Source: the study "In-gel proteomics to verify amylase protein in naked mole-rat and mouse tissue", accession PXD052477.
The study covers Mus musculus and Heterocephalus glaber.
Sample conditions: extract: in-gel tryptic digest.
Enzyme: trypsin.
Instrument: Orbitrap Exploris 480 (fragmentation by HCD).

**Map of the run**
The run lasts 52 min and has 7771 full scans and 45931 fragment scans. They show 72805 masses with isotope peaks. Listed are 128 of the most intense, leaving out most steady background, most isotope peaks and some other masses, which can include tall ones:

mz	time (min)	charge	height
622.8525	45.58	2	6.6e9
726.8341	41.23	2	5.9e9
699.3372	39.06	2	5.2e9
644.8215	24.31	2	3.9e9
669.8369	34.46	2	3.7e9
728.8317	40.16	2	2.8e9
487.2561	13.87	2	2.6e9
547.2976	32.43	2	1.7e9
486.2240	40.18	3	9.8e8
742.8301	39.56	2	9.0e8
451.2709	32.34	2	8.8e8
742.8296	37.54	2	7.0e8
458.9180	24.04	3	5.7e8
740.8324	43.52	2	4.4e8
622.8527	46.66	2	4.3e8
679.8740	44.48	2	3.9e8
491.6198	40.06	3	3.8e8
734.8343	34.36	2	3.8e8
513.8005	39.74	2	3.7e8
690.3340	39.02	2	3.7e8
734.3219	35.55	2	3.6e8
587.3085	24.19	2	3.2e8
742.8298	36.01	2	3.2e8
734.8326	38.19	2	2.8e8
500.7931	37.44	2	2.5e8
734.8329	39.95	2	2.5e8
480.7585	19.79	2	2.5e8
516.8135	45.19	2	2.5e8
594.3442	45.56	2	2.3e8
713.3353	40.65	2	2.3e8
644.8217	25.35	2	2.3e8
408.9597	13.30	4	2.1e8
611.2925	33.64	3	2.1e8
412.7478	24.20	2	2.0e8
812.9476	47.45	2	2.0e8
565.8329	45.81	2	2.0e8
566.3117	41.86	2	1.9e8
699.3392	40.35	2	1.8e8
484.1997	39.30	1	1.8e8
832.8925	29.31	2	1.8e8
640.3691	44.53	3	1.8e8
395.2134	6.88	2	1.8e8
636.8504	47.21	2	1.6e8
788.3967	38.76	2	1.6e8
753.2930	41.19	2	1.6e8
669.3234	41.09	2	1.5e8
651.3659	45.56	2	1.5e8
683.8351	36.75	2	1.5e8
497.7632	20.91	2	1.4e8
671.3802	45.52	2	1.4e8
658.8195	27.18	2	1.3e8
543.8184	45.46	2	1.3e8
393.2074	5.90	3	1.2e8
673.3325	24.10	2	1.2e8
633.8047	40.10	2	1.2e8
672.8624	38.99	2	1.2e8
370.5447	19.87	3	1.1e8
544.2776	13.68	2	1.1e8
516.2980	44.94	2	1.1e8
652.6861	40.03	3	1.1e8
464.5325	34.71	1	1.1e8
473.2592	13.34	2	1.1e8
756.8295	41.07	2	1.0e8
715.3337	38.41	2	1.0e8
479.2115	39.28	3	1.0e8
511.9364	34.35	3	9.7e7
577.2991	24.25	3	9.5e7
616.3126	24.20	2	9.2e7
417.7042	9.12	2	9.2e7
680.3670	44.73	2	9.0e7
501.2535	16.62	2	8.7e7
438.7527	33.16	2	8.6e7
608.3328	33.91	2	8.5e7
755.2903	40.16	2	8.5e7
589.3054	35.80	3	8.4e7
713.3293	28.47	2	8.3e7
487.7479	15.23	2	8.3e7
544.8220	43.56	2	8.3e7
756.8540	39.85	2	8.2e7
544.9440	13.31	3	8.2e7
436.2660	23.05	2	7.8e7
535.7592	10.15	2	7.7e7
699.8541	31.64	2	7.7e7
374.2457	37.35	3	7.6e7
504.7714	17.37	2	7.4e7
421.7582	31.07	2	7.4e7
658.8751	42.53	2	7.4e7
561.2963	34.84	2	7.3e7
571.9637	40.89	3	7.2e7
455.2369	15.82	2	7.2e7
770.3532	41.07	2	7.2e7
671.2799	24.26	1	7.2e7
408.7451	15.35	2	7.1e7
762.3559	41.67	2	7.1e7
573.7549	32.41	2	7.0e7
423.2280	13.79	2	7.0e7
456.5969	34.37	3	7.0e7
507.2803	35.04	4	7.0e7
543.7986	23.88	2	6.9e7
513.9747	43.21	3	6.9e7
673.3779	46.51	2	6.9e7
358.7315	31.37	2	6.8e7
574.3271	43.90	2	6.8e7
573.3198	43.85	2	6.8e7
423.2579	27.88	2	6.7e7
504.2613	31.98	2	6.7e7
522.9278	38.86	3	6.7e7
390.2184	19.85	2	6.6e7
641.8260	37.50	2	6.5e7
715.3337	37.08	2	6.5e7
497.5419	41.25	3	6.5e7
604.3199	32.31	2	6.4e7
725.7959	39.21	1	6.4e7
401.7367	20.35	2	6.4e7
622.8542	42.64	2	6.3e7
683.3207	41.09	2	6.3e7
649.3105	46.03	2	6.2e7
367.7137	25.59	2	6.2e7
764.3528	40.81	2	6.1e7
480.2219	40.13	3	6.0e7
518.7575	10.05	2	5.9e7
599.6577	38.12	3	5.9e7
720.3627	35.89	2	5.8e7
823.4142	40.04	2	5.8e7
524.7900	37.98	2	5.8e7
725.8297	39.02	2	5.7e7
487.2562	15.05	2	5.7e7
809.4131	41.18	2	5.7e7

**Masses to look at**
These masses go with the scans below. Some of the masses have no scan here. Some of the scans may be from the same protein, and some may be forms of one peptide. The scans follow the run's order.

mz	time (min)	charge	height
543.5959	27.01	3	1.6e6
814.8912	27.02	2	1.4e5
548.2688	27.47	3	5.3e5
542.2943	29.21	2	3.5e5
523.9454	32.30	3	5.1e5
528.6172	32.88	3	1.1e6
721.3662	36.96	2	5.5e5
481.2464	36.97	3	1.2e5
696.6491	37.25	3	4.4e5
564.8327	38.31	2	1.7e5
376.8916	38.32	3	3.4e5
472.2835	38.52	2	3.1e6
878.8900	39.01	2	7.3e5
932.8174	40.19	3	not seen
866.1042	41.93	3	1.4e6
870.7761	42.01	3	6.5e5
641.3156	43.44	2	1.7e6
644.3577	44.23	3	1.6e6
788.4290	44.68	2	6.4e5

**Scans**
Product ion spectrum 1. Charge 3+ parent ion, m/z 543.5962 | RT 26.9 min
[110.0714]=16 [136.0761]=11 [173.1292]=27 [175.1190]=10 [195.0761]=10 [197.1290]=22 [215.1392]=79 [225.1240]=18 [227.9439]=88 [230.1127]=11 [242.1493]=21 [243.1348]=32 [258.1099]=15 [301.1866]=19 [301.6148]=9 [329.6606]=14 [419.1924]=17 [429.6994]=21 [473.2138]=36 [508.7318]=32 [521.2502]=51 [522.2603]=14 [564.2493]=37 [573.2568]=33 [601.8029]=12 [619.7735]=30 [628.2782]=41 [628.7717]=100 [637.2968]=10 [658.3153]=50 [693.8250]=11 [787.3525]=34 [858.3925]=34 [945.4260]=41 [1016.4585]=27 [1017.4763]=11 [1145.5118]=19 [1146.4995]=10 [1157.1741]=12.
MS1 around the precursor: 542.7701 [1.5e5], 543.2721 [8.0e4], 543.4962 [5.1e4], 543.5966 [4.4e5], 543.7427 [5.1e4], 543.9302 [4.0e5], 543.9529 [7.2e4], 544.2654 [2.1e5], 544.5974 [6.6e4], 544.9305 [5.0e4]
Fragment matches: 175.1190 y1, 521.2502 y4, 658.3153 y5, 329.6606 y5(2+), 787.3525 y6, 858.3925 y7, 429.6994 y7(2+), 945.4260 y8, 473.2138 y8(2+), 1016.4585 y9, 508.7318 y9(2+), 1145.5118 y10, 573.2568 y10(2+), 693.8250 y12(2+), 243.1348 b2, 564.2493 y10-H2O(2+), 628.2782 y11-H2O(2+), 628.7717 y11-NH3(2+), 225.1240 b2-H2O, 215.1392 a2, 230.1127 int. ASA, 242.1493 int. LQ, 258.1099 int. QE, 110.0714 Imm-H
ID: ELLQEASAEHSC[Carbamidomethyl]VR (99%)
Protein: medium-chain acyl-CoA ligase (Acsm5, A0AAX6R010, Heterocephalus glaber)

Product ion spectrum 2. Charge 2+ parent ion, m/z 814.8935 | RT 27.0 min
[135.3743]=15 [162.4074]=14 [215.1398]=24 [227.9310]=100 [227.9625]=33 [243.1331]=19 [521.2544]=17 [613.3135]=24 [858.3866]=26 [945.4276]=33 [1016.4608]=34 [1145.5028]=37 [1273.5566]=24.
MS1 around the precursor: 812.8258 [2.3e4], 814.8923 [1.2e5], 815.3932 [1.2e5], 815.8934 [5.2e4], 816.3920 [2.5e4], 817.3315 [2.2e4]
Same neutral mass as scan 1, at another charge and at about the same time. Recurring here: scan 1's b2, y4, y7, y8, y9 and y10.
Fragment matches: 521.2544 y4, 858.3866 y7, 945.4276 y8, 1016.4608 y9, 1145.5028 y10, 1273.5566 y11, 243.1331 b2, 613.3135 b5, 215.1398 a2
ID: ELLQEASAEHSC[Carbamidomethyl]VR (99%)
Protein: medium-chain acyl-CoA ligase (Acsm5, A0AAX6R010, Heterocephalus glaber)

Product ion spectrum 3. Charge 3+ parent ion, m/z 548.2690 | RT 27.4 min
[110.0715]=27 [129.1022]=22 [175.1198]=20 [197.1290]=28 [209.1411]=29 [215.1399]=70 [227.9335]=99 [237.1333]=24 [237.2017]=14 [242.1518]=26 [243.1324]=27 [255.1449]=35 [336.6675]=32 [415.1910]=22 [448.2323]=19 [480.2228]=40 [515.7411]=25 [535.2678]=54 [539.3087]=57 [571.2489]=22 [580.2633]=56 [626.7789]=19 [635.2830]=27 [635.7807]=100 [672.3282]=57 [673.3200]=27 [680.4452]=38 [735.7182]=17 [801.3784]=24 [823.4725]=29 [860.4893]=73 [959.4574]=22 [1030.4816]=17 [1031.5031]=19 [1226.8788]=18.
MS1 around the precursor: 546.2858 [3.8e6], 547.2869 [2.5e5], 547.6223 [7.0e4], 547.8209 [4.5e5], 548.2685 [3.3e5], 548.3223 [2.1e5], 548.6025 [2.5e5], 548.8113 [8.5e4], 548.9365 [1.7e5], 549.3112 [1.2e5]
Against scan 2, this peptide measures about 14.01 Da heavier. Recurring here: that scan's b2. Moved by the same mass: scan 2's y4 to 535.2678, y9 to 1030.4816.
Fragment matches: 175.1198 y1, 448.2323 y3, 535.2678 y4, 672.3282 y5, 336.6675 y5(2+), 801.3784 y6, 480.2228 y8(2+), 1030.4816 y9, 515.7411 y9(2+), 580.2633 y10(2+), 243.1324 b2, 635.2830 y11-H2O(2+), 635.7807 y11-NH3(2+), 215.1399 a2, 242.1518 int. LQ, 110.0715 Imm-H
ID: ELLQEASAEHSC[Propionamide]VR (75%)
Protein: medium-chain acyl-CoA ligase (Acsm5, A0AAX6R010, Heterocephalus glaber), if the peptide is right

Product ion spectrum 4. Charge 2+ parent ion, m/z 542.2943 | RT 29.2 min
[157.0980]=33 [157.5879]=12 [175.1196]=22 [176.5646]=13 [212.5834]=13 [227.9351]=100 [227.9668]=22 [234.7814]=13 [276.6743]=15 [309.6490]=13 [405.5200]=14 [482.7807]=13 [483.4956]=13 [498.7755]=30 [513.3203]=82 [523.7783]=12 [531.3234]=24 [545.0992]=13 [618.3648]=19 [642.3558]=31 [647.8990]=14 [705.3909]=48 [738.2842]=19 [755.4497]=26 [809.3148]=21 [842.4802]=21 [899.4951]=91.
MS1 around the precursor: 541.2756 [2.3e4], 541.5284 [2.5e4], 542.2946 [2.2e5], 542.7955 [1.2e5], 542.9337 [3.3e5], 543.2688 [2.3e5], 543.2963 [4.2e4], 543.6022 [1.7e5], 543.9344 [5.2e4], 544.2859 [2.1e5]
Fragment matches: 175.1196 y1, 513.3203 y4, 642.3558 y5, 755.4497 y6, 842.4802 y7, 899.4951 y8, 498.7755 y9(2+), 157.0980 a2
ID: SPGSLEPLQR (99%)
Protein: Probable threonine--tRNA ligase, cytoplasmic (Tars2, G5BH39, Heterocephalus glaber)

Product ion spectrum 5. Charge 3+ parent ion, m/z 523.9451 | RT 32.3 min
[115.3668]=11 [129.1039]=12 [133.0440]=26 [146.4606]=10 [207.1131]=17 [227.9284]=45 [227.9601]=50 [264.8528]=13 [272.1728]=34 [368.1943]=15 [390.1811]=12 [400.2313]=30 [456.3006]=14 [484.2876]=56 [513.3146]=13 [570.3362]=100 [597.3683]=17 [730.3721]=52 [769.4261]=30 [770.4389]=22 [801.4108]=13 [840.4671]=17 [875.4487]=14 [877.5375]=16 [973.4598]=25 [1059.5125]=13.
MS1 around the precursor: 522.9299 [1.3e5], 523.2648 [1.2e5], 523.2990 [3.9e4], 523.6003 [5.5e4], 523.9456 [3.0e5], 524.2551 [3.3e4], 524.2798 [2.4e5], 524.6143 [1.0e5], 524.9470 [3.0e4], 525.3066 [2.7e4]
Fragment matches: 272.1728 y2, 400.2313 y3, 513.3146 y4, 570.3362 y5, 730.3721 y6, 801.4108 y7, 973.4598 y9, 484.2876 b5, 597.3683 b6, 769.4261 b8, 840.4671 b9, 368.1943 b4-NH3, 133.0440 Imm-C(cam)
ID: KAANVLGDAC[Carbamidomethyl]GLQPR (99%)
Protein: medium-chain acyl-CoA ligase (Acsm5, A0AAX6R010, Heterocephalus glaber)

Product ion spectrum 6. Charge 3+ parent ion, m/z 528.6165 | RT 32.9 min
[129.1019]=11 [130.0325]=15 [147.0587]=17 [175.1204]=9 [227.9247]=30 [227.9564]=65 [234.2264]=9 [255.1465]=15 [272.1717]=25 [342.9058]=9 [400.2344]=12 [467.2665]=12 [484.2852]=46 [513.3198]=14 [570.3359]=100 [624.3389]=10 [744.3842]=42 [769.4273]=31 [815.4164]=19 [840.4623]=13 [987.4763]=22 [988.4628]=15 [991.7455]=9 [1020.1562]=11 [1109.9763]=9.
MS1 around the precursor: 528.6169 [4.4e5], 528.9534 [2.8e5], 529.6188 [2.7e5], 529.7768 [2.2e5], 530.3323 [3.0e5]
Compared with scan 5, the neutral mass is about 14.01 Da heavier. The peaks in common include that scan's b5, b8, b9, y2, y3, y4 and y5. Shifted by that mass: that scan's y6 to 744.3842, y7 to 815.4164, y9 to 987.4763.
Fragment matches: 175.1204 y1, 272.1717 y2, 400.2344 y3, 513.3198 y4, 570.3359 y5, 744.3842 y6, 815.4164 y7, 987.4763 y9, 484.2852 b5, 769.4273 b8, 840.4623 b9, 255.1465 y2-NH3, 467.2665 b5-NH3
ID: KAANVLGDAC[Propionamide]GLQPR (90%)
Protein: medium-chain acyl-CoA ligase (Acsm5, A0AAX6R010, Heterocephalus glaber)

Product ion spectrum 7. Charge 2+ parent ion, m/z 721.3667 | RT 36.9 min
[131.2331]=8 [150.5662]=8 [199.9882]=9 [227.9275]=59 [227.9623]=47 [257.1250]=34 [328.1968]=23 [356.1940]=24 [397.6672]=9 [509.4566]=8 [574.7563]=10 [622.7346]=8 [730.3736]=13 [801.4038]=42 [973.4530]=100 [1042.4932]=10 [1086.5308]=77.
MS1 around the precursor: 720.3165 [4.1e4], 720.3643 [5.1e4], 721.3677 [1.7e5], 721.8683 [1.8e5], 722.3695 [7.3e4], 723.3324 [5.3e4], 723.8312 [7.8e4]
Compared with scan 5, this peptide measures about 128.09 Da lighter. Shared peaks include that scan's y6, y7 and y9. Moved by the same mass: that scan's b5 to 356.1940 (b4 here).
Fragment matches: 730.3736 y6, 801.4038 y7, 973.4530 y9, 1086.5308 y10, 257.1250 b3, 356.1940 b4, 1042.4932 b11, 328.1968 a4
ID: AANVLGDAC[Carbamidomethyl]GLQPR (90%)
Protein: medium-chain acyl-CoA ligase (Acsm5, A0AAX6R010, Heterocephalus glaber)

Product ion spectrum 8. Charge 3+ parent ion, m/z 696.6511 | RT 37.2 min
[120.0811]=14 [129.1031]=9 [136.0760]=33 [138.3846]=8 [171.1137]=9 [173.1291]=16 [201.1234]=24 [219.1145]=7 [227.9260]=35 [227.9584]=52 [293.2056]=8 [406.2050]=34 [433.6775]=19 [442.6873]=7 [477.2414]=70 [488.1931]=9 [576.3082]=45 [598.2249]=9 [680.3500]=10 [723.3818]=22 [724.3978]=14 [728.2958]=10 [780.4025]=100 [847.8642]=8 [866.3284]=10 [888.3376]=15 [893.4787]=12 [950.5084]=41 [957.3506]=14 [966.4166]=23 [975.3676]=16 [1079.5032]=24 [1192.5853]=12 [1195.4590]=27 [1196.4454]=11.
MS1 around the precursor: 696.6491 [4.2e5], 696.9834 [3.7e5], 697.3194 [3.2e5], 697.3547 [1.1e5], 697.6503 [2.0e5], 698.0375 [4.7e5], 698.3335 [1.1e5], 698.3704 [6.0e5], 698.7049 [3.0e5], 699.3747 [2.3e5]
Fragment matches: 406.2050 y4, 477.2414 y5, 576.3082 y6, 723.3818 y7, 780.4025 y8, 893.4787 y9, 950.5084 y10, 728.2958 b6, 888.3376 b7, 975.3676 b8, 488.1931 b8(2+), 1195.4590 b10, 598.2249 b10(2+), 957.3506 b8-H2O, 219.1145 a2, 171.1137 int. GL, 120.0811 Imm-F, 136.0760 Imm-Y
ID: M[Oxidation]VEHSQC[Carbamidomethyl]SYGLGFVASGSR (99%)
Protein: medium-chain acyl-CoA ligase (Acsm5, A0AAX6R010, Heterocephalus glaber)

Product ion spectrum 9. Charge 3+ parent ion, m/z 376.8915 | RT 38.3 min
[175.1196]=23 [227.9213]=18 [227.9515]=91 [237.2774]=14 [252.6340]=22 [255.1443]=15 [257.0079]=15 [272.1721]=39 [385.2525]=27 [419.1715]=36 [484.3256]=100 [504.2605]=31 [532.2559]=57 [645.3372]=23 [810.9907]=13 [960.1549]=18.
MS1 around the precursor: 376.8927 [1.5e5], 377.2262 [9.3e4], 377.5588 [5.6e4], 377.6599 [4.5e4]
Fragment matches: 175.1196 y1, 272.1721 y2, 385.2525 y3, 484.3256 y4, 419.1715 b3, 532.2559 b4, 645.3372 b5, 255.1443 y2-NH3, 504.2605 a4
ID: DRM[Oxidation]ILVLPR (99%)
Protein: medium-chain acyl-CoA ligase (Acsm5, A0AAX6R010, Heterocephalus glaber)

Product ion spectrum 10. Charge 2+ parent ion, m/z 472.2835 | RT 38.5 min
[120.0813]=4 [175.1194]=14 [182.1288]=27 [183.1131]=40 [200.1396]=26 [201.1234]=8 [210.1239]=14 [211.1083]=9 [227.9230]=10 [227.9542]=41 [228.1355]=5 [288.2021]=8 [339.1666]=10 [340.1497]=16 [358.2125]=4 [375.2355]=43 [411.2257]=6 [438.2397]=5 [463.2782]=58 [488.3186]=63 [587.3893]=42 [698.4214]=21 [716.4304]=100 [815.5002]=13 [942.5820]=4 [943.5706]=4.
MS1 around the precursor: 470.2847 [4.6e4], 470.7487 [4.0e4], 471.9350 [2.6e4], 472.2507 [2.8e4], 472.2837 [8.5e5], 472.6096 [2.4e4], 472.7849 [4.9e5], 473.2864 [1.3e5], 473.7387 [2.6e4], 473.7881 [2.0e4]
Fragment matches: 175.1194 y1, 288.2021 y2, 375.2355 y3, 488.3186 y4, 587.3893 y5, 716.4304 y6, 815.5002 y7, 228.1355 b2, 358.2125 y3-NH3, 698.4214 y6-H2O, 210.1239 b2-H2O, 211.1083 b2-NH3, 339.1666 b3-H2O, 340.1497 b3-NH3, 438.2397 b4-H2O, 200.1396 a2, 463.2782 prec-H2O(2+), 183.1131 int. LS-H2O, 201.1234 int. LS
ID: QVEVLSLR (99%)
Protein: Smoothelin (Smtn, A0AAQ4VMU7, Mus musculus)

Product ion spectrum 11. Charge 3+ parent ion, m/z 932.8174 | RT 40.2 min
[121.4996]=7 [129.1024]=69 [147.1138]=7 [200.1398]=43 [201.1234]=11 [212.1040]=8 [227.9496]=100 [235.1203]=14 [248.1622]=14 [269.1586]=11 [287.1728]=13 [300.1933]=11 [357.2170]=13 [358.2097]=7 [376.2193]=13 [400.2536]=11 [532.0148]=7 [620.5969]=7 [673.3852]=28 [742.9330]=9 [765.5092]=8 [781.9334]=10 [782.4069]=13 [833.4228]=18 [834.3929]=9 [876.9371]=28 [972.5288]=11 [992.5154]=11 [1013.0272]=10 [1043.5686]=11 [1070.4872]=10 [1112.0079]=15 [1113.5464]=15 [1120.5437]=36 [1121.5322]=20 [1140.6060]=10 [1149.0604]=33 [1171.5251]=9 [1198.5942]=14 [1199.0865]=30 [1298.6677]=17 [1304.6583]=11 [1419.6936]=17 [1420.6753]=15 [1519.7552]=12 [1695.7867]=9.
Fragment matches: 147.1138 y1, 248.1622 y2, 376.2193 y3, 673.3852 y6, 833.4228 y7, 1120.5437 y10, 1304.6583 y12, 1419.6936 y13, 876.9371 y16(2+), 1113.5464 y21(2+), 1149.0604 y22(2+), 1198.5942 y23(2+), 1298.6677 y25(2+), 200.1398 b2, 287.1728 b3, 400.2536 b4, 972.5288 b10, 1043.5686 b11, 129.1024 y1-H2O, 358.2097 y3-H2O, 269.1586 b3-H2O, 201.1234 int. SI, 235.1203 int. PH, 300.1933 int. SIV, 1199.0865 y23(2+) iso1
ID: AKSIVASDSLAPHVDAISAEC[Carbamidomethyl]PSLQTK via the M+1 peak (99%)
Protein: medium-chain acyl-CoA ligase (Acsm5, A0AAX6R010, Heterocephalus glaber)

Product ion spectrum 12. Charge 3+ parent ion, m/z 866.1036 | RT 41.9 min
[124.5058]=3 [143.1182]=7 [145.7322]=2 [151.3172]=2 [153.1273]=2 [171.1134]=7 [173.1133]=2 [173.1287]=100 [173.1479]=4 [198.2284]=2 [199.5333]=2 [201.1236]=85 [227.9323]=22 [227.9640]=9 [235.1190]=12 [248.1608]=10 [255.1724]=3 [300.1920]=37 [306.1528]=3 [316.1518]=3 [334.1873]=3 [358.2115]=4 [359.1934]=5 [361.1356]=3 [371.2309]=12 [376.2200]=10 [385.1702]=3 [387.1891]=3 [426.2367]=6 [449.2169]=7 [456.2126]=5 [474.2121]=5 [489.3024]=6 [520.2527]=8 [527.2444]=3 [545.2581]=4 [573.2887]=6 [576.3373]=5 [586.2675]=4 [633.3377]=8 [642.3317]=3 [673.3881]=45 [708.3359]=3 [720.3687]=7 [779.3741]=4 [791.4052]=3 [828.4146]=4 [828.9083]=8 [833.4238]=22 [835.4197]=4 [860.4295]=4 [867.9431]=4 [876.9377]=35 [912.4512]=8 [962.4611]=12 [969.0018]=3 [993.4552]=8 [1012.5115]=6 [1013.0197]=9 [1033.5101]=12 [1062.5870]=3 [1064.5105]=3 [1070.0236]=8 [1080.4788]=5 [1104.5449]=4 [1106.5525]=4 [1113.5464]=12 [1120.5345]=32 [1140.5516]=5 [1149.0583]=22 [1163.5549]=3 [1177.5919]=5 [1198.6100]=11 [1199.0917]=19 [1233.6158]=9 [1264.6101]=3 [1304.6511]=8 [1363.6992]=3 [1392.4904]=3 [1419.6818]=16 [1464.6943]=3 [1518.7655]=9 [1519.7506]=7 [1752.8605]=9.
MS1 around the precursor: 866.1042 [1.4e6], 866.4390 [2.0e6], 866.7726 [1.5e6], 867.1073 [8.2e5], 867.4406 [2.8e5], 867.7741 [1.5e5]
Fragment matches: 248.1608 y2, 376.2200 y3, 489.3024 y4, 576.3373 y5, 673.3881 y6, 833.4238 y7, 962.4611 y8, 1033.5101 y9, 1120.5345 y10, 1233.6158 y11, 1304.6511 y12, 1419.6818 y13, 1518.7655 y14, 828.4146 y15(2+), 1752.8605 y16, 876.9377 y16(2+), 912.4512 y17(2+), 969.0018 y18(2+), 1012.5115 y19(2+), 1070.0236 y20(2+), 1113.5464 y21(2+), 1149.0583 y22(2+), 1198.6100 y23(2+), 201.1236 b2, 300.1920 b3, 371.2309 b4, 573.2887 b6, 1363.6992 b14, 358.2115 y3-H2O, 359.1934 y3-NH3, 1104.5449 y21-H2O(2+), 1140.5516 y22-NH3(2+), 173.1287 a2, 860.4295 prec-NH3(3+), 143.1182 int. VA-CO, 171.1134 int. VA, 235.1190 int. PH, 316.1518 int. DSL, 334.1873 int. PHV, 361.1356 int. ASDS, 387.1891 int. DSLA, 426.2367 int. PSLQ, 449.2169 int. PHVD, 520.2527 int. PHVDA, 633.3377 int. PHVDAI, 1013.0197 y19(2+) iso1
ID: SIVASDSLAPHVDAISAEC[Carbamidomethyl]PSLQTK (99%)
Protein: medium-chain acyl-CoA ligase (Acsm5, A0AAX6R010, Heterocephalus glaber)

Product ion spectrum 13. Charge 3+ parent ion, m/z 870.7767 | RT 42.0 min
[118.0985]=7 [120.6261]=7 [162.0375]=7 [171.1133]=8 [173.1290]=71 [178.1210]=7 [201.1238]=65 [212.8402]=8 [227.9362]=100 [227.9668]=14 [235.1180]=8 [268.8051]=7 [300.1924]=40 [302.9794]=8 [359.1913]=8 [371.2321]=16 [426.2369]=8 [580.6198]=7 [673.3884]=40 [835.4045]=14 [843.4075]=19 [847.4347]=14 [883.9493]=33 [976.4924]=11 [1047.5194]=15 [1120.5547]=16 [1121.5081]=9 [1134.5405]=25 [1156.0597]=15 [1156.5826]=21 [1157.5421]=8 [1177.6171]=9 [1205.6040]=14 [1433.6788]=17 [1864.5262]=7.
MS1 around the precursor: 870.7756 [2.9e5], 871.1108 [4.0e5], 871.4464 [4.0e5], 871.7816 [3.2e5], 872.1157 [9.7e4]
Fragment matches: 673.3884 y6, 847.4347 y7, 976.4924 y8, 1047.5194 y9, 1134.5405 y10, 1433.6788 y13, 835.4045 y15(2+), 883.9493 y16(2+), 1120.5547 y21(2+), 1156.0597 y22(2+), 1205.6040 y23(2+), 201.1238 b2, 300.1924 b3, 371.2321 b4, 1177.6171 b12, 359.1913 y3-NH3, 173.1290 a2, 171.1133 int. VA, 235.1180 int. PH, 426.2369 int. PSLQ
ID: SIVASDSLAPHVDAISAEC[Propionamide]PSLQTK (40%)
Protein: medium-chain acyl-CoA ligase (Acsm5, A0AAX6R010, Heterocephalus glaber), if the peptide is right

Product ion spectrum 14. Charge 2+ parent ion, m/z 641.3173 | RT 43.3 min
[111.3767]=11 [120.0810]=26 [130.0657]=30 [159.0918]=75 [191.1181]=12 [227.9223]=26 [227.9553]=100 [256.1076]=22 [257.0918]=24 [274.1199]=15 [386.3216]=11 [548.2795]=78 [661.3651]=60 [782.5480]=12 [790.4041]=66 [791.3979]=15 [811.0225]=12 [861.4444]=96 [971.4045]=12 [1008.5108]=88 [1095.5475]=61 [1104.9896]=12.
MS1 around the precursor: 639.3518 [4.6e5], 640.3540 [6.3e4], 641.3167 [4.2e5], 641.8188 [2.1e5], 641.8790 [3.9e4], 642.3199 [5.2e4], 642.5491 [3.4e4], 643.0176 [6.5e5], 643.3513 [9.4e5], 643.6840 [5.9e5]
Fragment matches: 548.2795 y5, 661.3651 y6, 790.4041 y7, 861.4444 y8, 1008.5108 y9, 1095.5475 y10, 274.1199 b2, 256.1076 b2-H2O, 120.0810 Imm-F, 159.0918 Imm-W
ID: WSFAELGTQSR (99%)
Protein: medium-chain acyl-CoA ligase (Acsm5, A0AAX6R010, Heterocephalus glaber)

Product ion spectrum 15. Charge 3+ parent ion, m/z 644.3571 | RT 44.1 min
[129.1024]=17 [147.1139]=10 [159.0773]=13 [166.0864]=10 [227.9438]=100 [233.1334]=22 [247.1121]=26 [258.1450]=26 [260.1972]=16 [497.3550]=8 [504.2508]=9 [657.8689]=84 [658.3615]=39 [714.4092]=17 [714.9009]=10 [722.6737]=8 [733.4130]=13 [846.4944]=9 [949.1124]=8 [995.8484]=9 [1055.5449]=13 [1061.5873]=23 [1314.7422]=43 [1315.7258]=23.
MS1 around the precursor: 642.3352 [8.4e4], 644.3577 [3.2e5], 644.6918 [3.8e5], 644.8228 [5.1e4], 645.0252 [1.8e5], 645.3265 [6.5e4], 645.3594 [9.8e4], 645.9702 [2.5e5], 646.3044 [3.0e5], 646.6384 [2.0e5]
Fragment matches: 147.1139 y1, 260.1972 y2, 733.4130 y6, 846.4944 y7, 1061.5873 y9, 1314.7422 y12, 657.8689 y12(2+), 714.4092 y13(2+), 159.0773 b2, 258.1450 b3, 504.2508 b5, 129.1024 y1-H2O, 247.1121 int. VM[Oxidation]
ID: TGVVM[Oxidation]IPGVSQLTEKDLK (99%)
Protein: medium-chain acyl-CoA ligase (Acsm5, A0AAX6R010, Heterocephalus glaber)

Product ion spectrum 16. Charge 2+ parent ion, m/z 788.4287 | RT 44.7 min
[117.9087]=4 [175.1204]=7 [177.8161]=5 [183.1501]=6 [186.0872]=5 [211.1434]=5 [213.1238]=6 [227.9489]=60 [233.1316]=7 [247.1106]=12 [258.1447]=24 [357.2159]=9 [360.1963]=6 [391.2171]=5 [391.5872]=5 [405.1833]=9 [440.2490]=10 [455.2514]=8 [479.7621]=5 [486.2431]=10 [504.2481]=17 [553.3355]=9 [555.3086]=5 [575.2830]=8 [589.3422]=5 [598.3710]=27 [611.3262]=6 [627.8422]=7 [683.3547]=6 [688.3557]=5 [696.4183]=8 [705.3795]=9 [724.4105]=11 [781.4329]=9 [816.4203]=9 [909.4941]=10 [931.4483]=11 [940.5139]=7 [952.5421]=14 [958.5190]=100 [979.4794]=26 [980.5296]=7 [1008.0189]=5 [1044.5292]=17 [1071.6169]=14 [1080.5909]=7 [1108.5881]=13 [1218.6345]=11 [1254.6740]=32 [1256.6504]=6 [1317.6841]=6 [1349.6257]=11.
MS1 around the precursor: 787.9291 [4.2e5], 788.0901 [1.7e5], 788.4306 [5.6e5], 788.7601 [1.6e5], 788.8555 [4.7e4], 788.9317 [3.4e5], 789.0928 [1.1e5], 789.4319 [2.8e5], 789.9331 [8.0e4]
Fragment matches: 705.3795 y6, 958.5190 y9, 479.7621 y9(2+), 1071.6169 y10, 1218.6345 y11, 1317.6841 y12, 258.1447 b3, 357.2159 b4, 504.2481 b5, 688.3557 y6-NH3, 940.5139 y9-H2O, 440.2490 b5-CH4SO, 486.2431 b5-H2O, 553.3355 b6-CH4SO, 360.1963 int. VM[Oxidation]I
ID: TGVVM[Oxidation]IPGVSQLTEK via the M+1 peak (80%)
Protein: medium-chain acyl-CoA ligase (Acsm5, A0AAX6R010, Heterocephalus glaber), if the peptide is right

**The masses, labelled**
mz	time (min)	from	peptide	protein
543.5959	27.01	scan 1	ELLQEASAEHSC[Carbamidomethyl]VR	Acsm5
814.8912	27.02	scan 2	ELLQEASAEHSC[Carbamidomethyl]VR	Acsm5
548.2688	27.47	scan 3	ELLQEASAEHSC[Propionamide]VR (uncertain)	Acsm5, if the peptide is right
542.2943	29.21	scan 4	SPGSLEPLQR	Tars2
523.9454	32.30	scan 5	KAANVLGDAC[Carbamidomethyl]GLQPR	Acsm5
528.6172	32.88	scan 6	KAANVLGDAC[Propionamide]GLQPR	Acsm5
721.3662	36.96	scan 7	AANVLGDAC[Carbamidomethyl]GLQPR	Acsm5
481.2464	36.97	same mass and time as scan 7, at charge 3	AANVLGDAC[Carbamidomethyl]GLQPR	Acsm5
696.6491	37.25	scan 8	M[Oxidation]VEHSQC[Carbamidomethyl]SYGLGFVASGSR	Acsm5
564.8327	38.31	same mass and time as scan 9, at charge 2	DRM[Oxidation]ILVLPR	Acsm5
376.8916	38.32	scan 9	DRM[Oxidation]ILVLPR	Acsm5
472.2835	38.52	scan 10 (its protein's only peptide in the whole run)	QVEVLSLR	Smtn (rests on one peptide)
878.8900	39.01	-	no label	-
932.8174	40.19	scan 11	AKSIVASDSLAPHVDAISAEC[Carbamidomethyl]PSLQTK via the M+1 peak	Acsm5
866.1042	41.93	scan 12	SIVASDSLAPHVDAISAEC[Carbamidomethyl]PSLQTK	Acsm5
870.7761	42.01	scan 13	SIVASDSLAPHVDAISAEC[Propionamide]PSLQTK (only a guess)	Acsm5, if the peptide is right
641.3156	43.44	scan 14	WSFAELGTQSR	Acsm5
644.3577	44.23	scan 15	TGVVM[Oxidation]IPGVSQLTEKDLK	Acsm5
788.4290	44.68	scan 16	TGVVM[Oxidation]IPGVSQLTEK via the M+1 peak (uncertain)	Acsm5, if the peptide is right

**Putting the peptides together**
- Scans 1, 2, 5, 6, 7, 8, 9, 11, 12, 14 and 15: 9 peptides of medium-chain acyl-CoA ligase (Acsm5, A0AAX6R010, Heterocephalus glaber). These scans cover residues 90-124, 138-155, 163-189, 205-218 and 239-257 of its 579 residues. Scans 3, 13 and 16 may belong here too.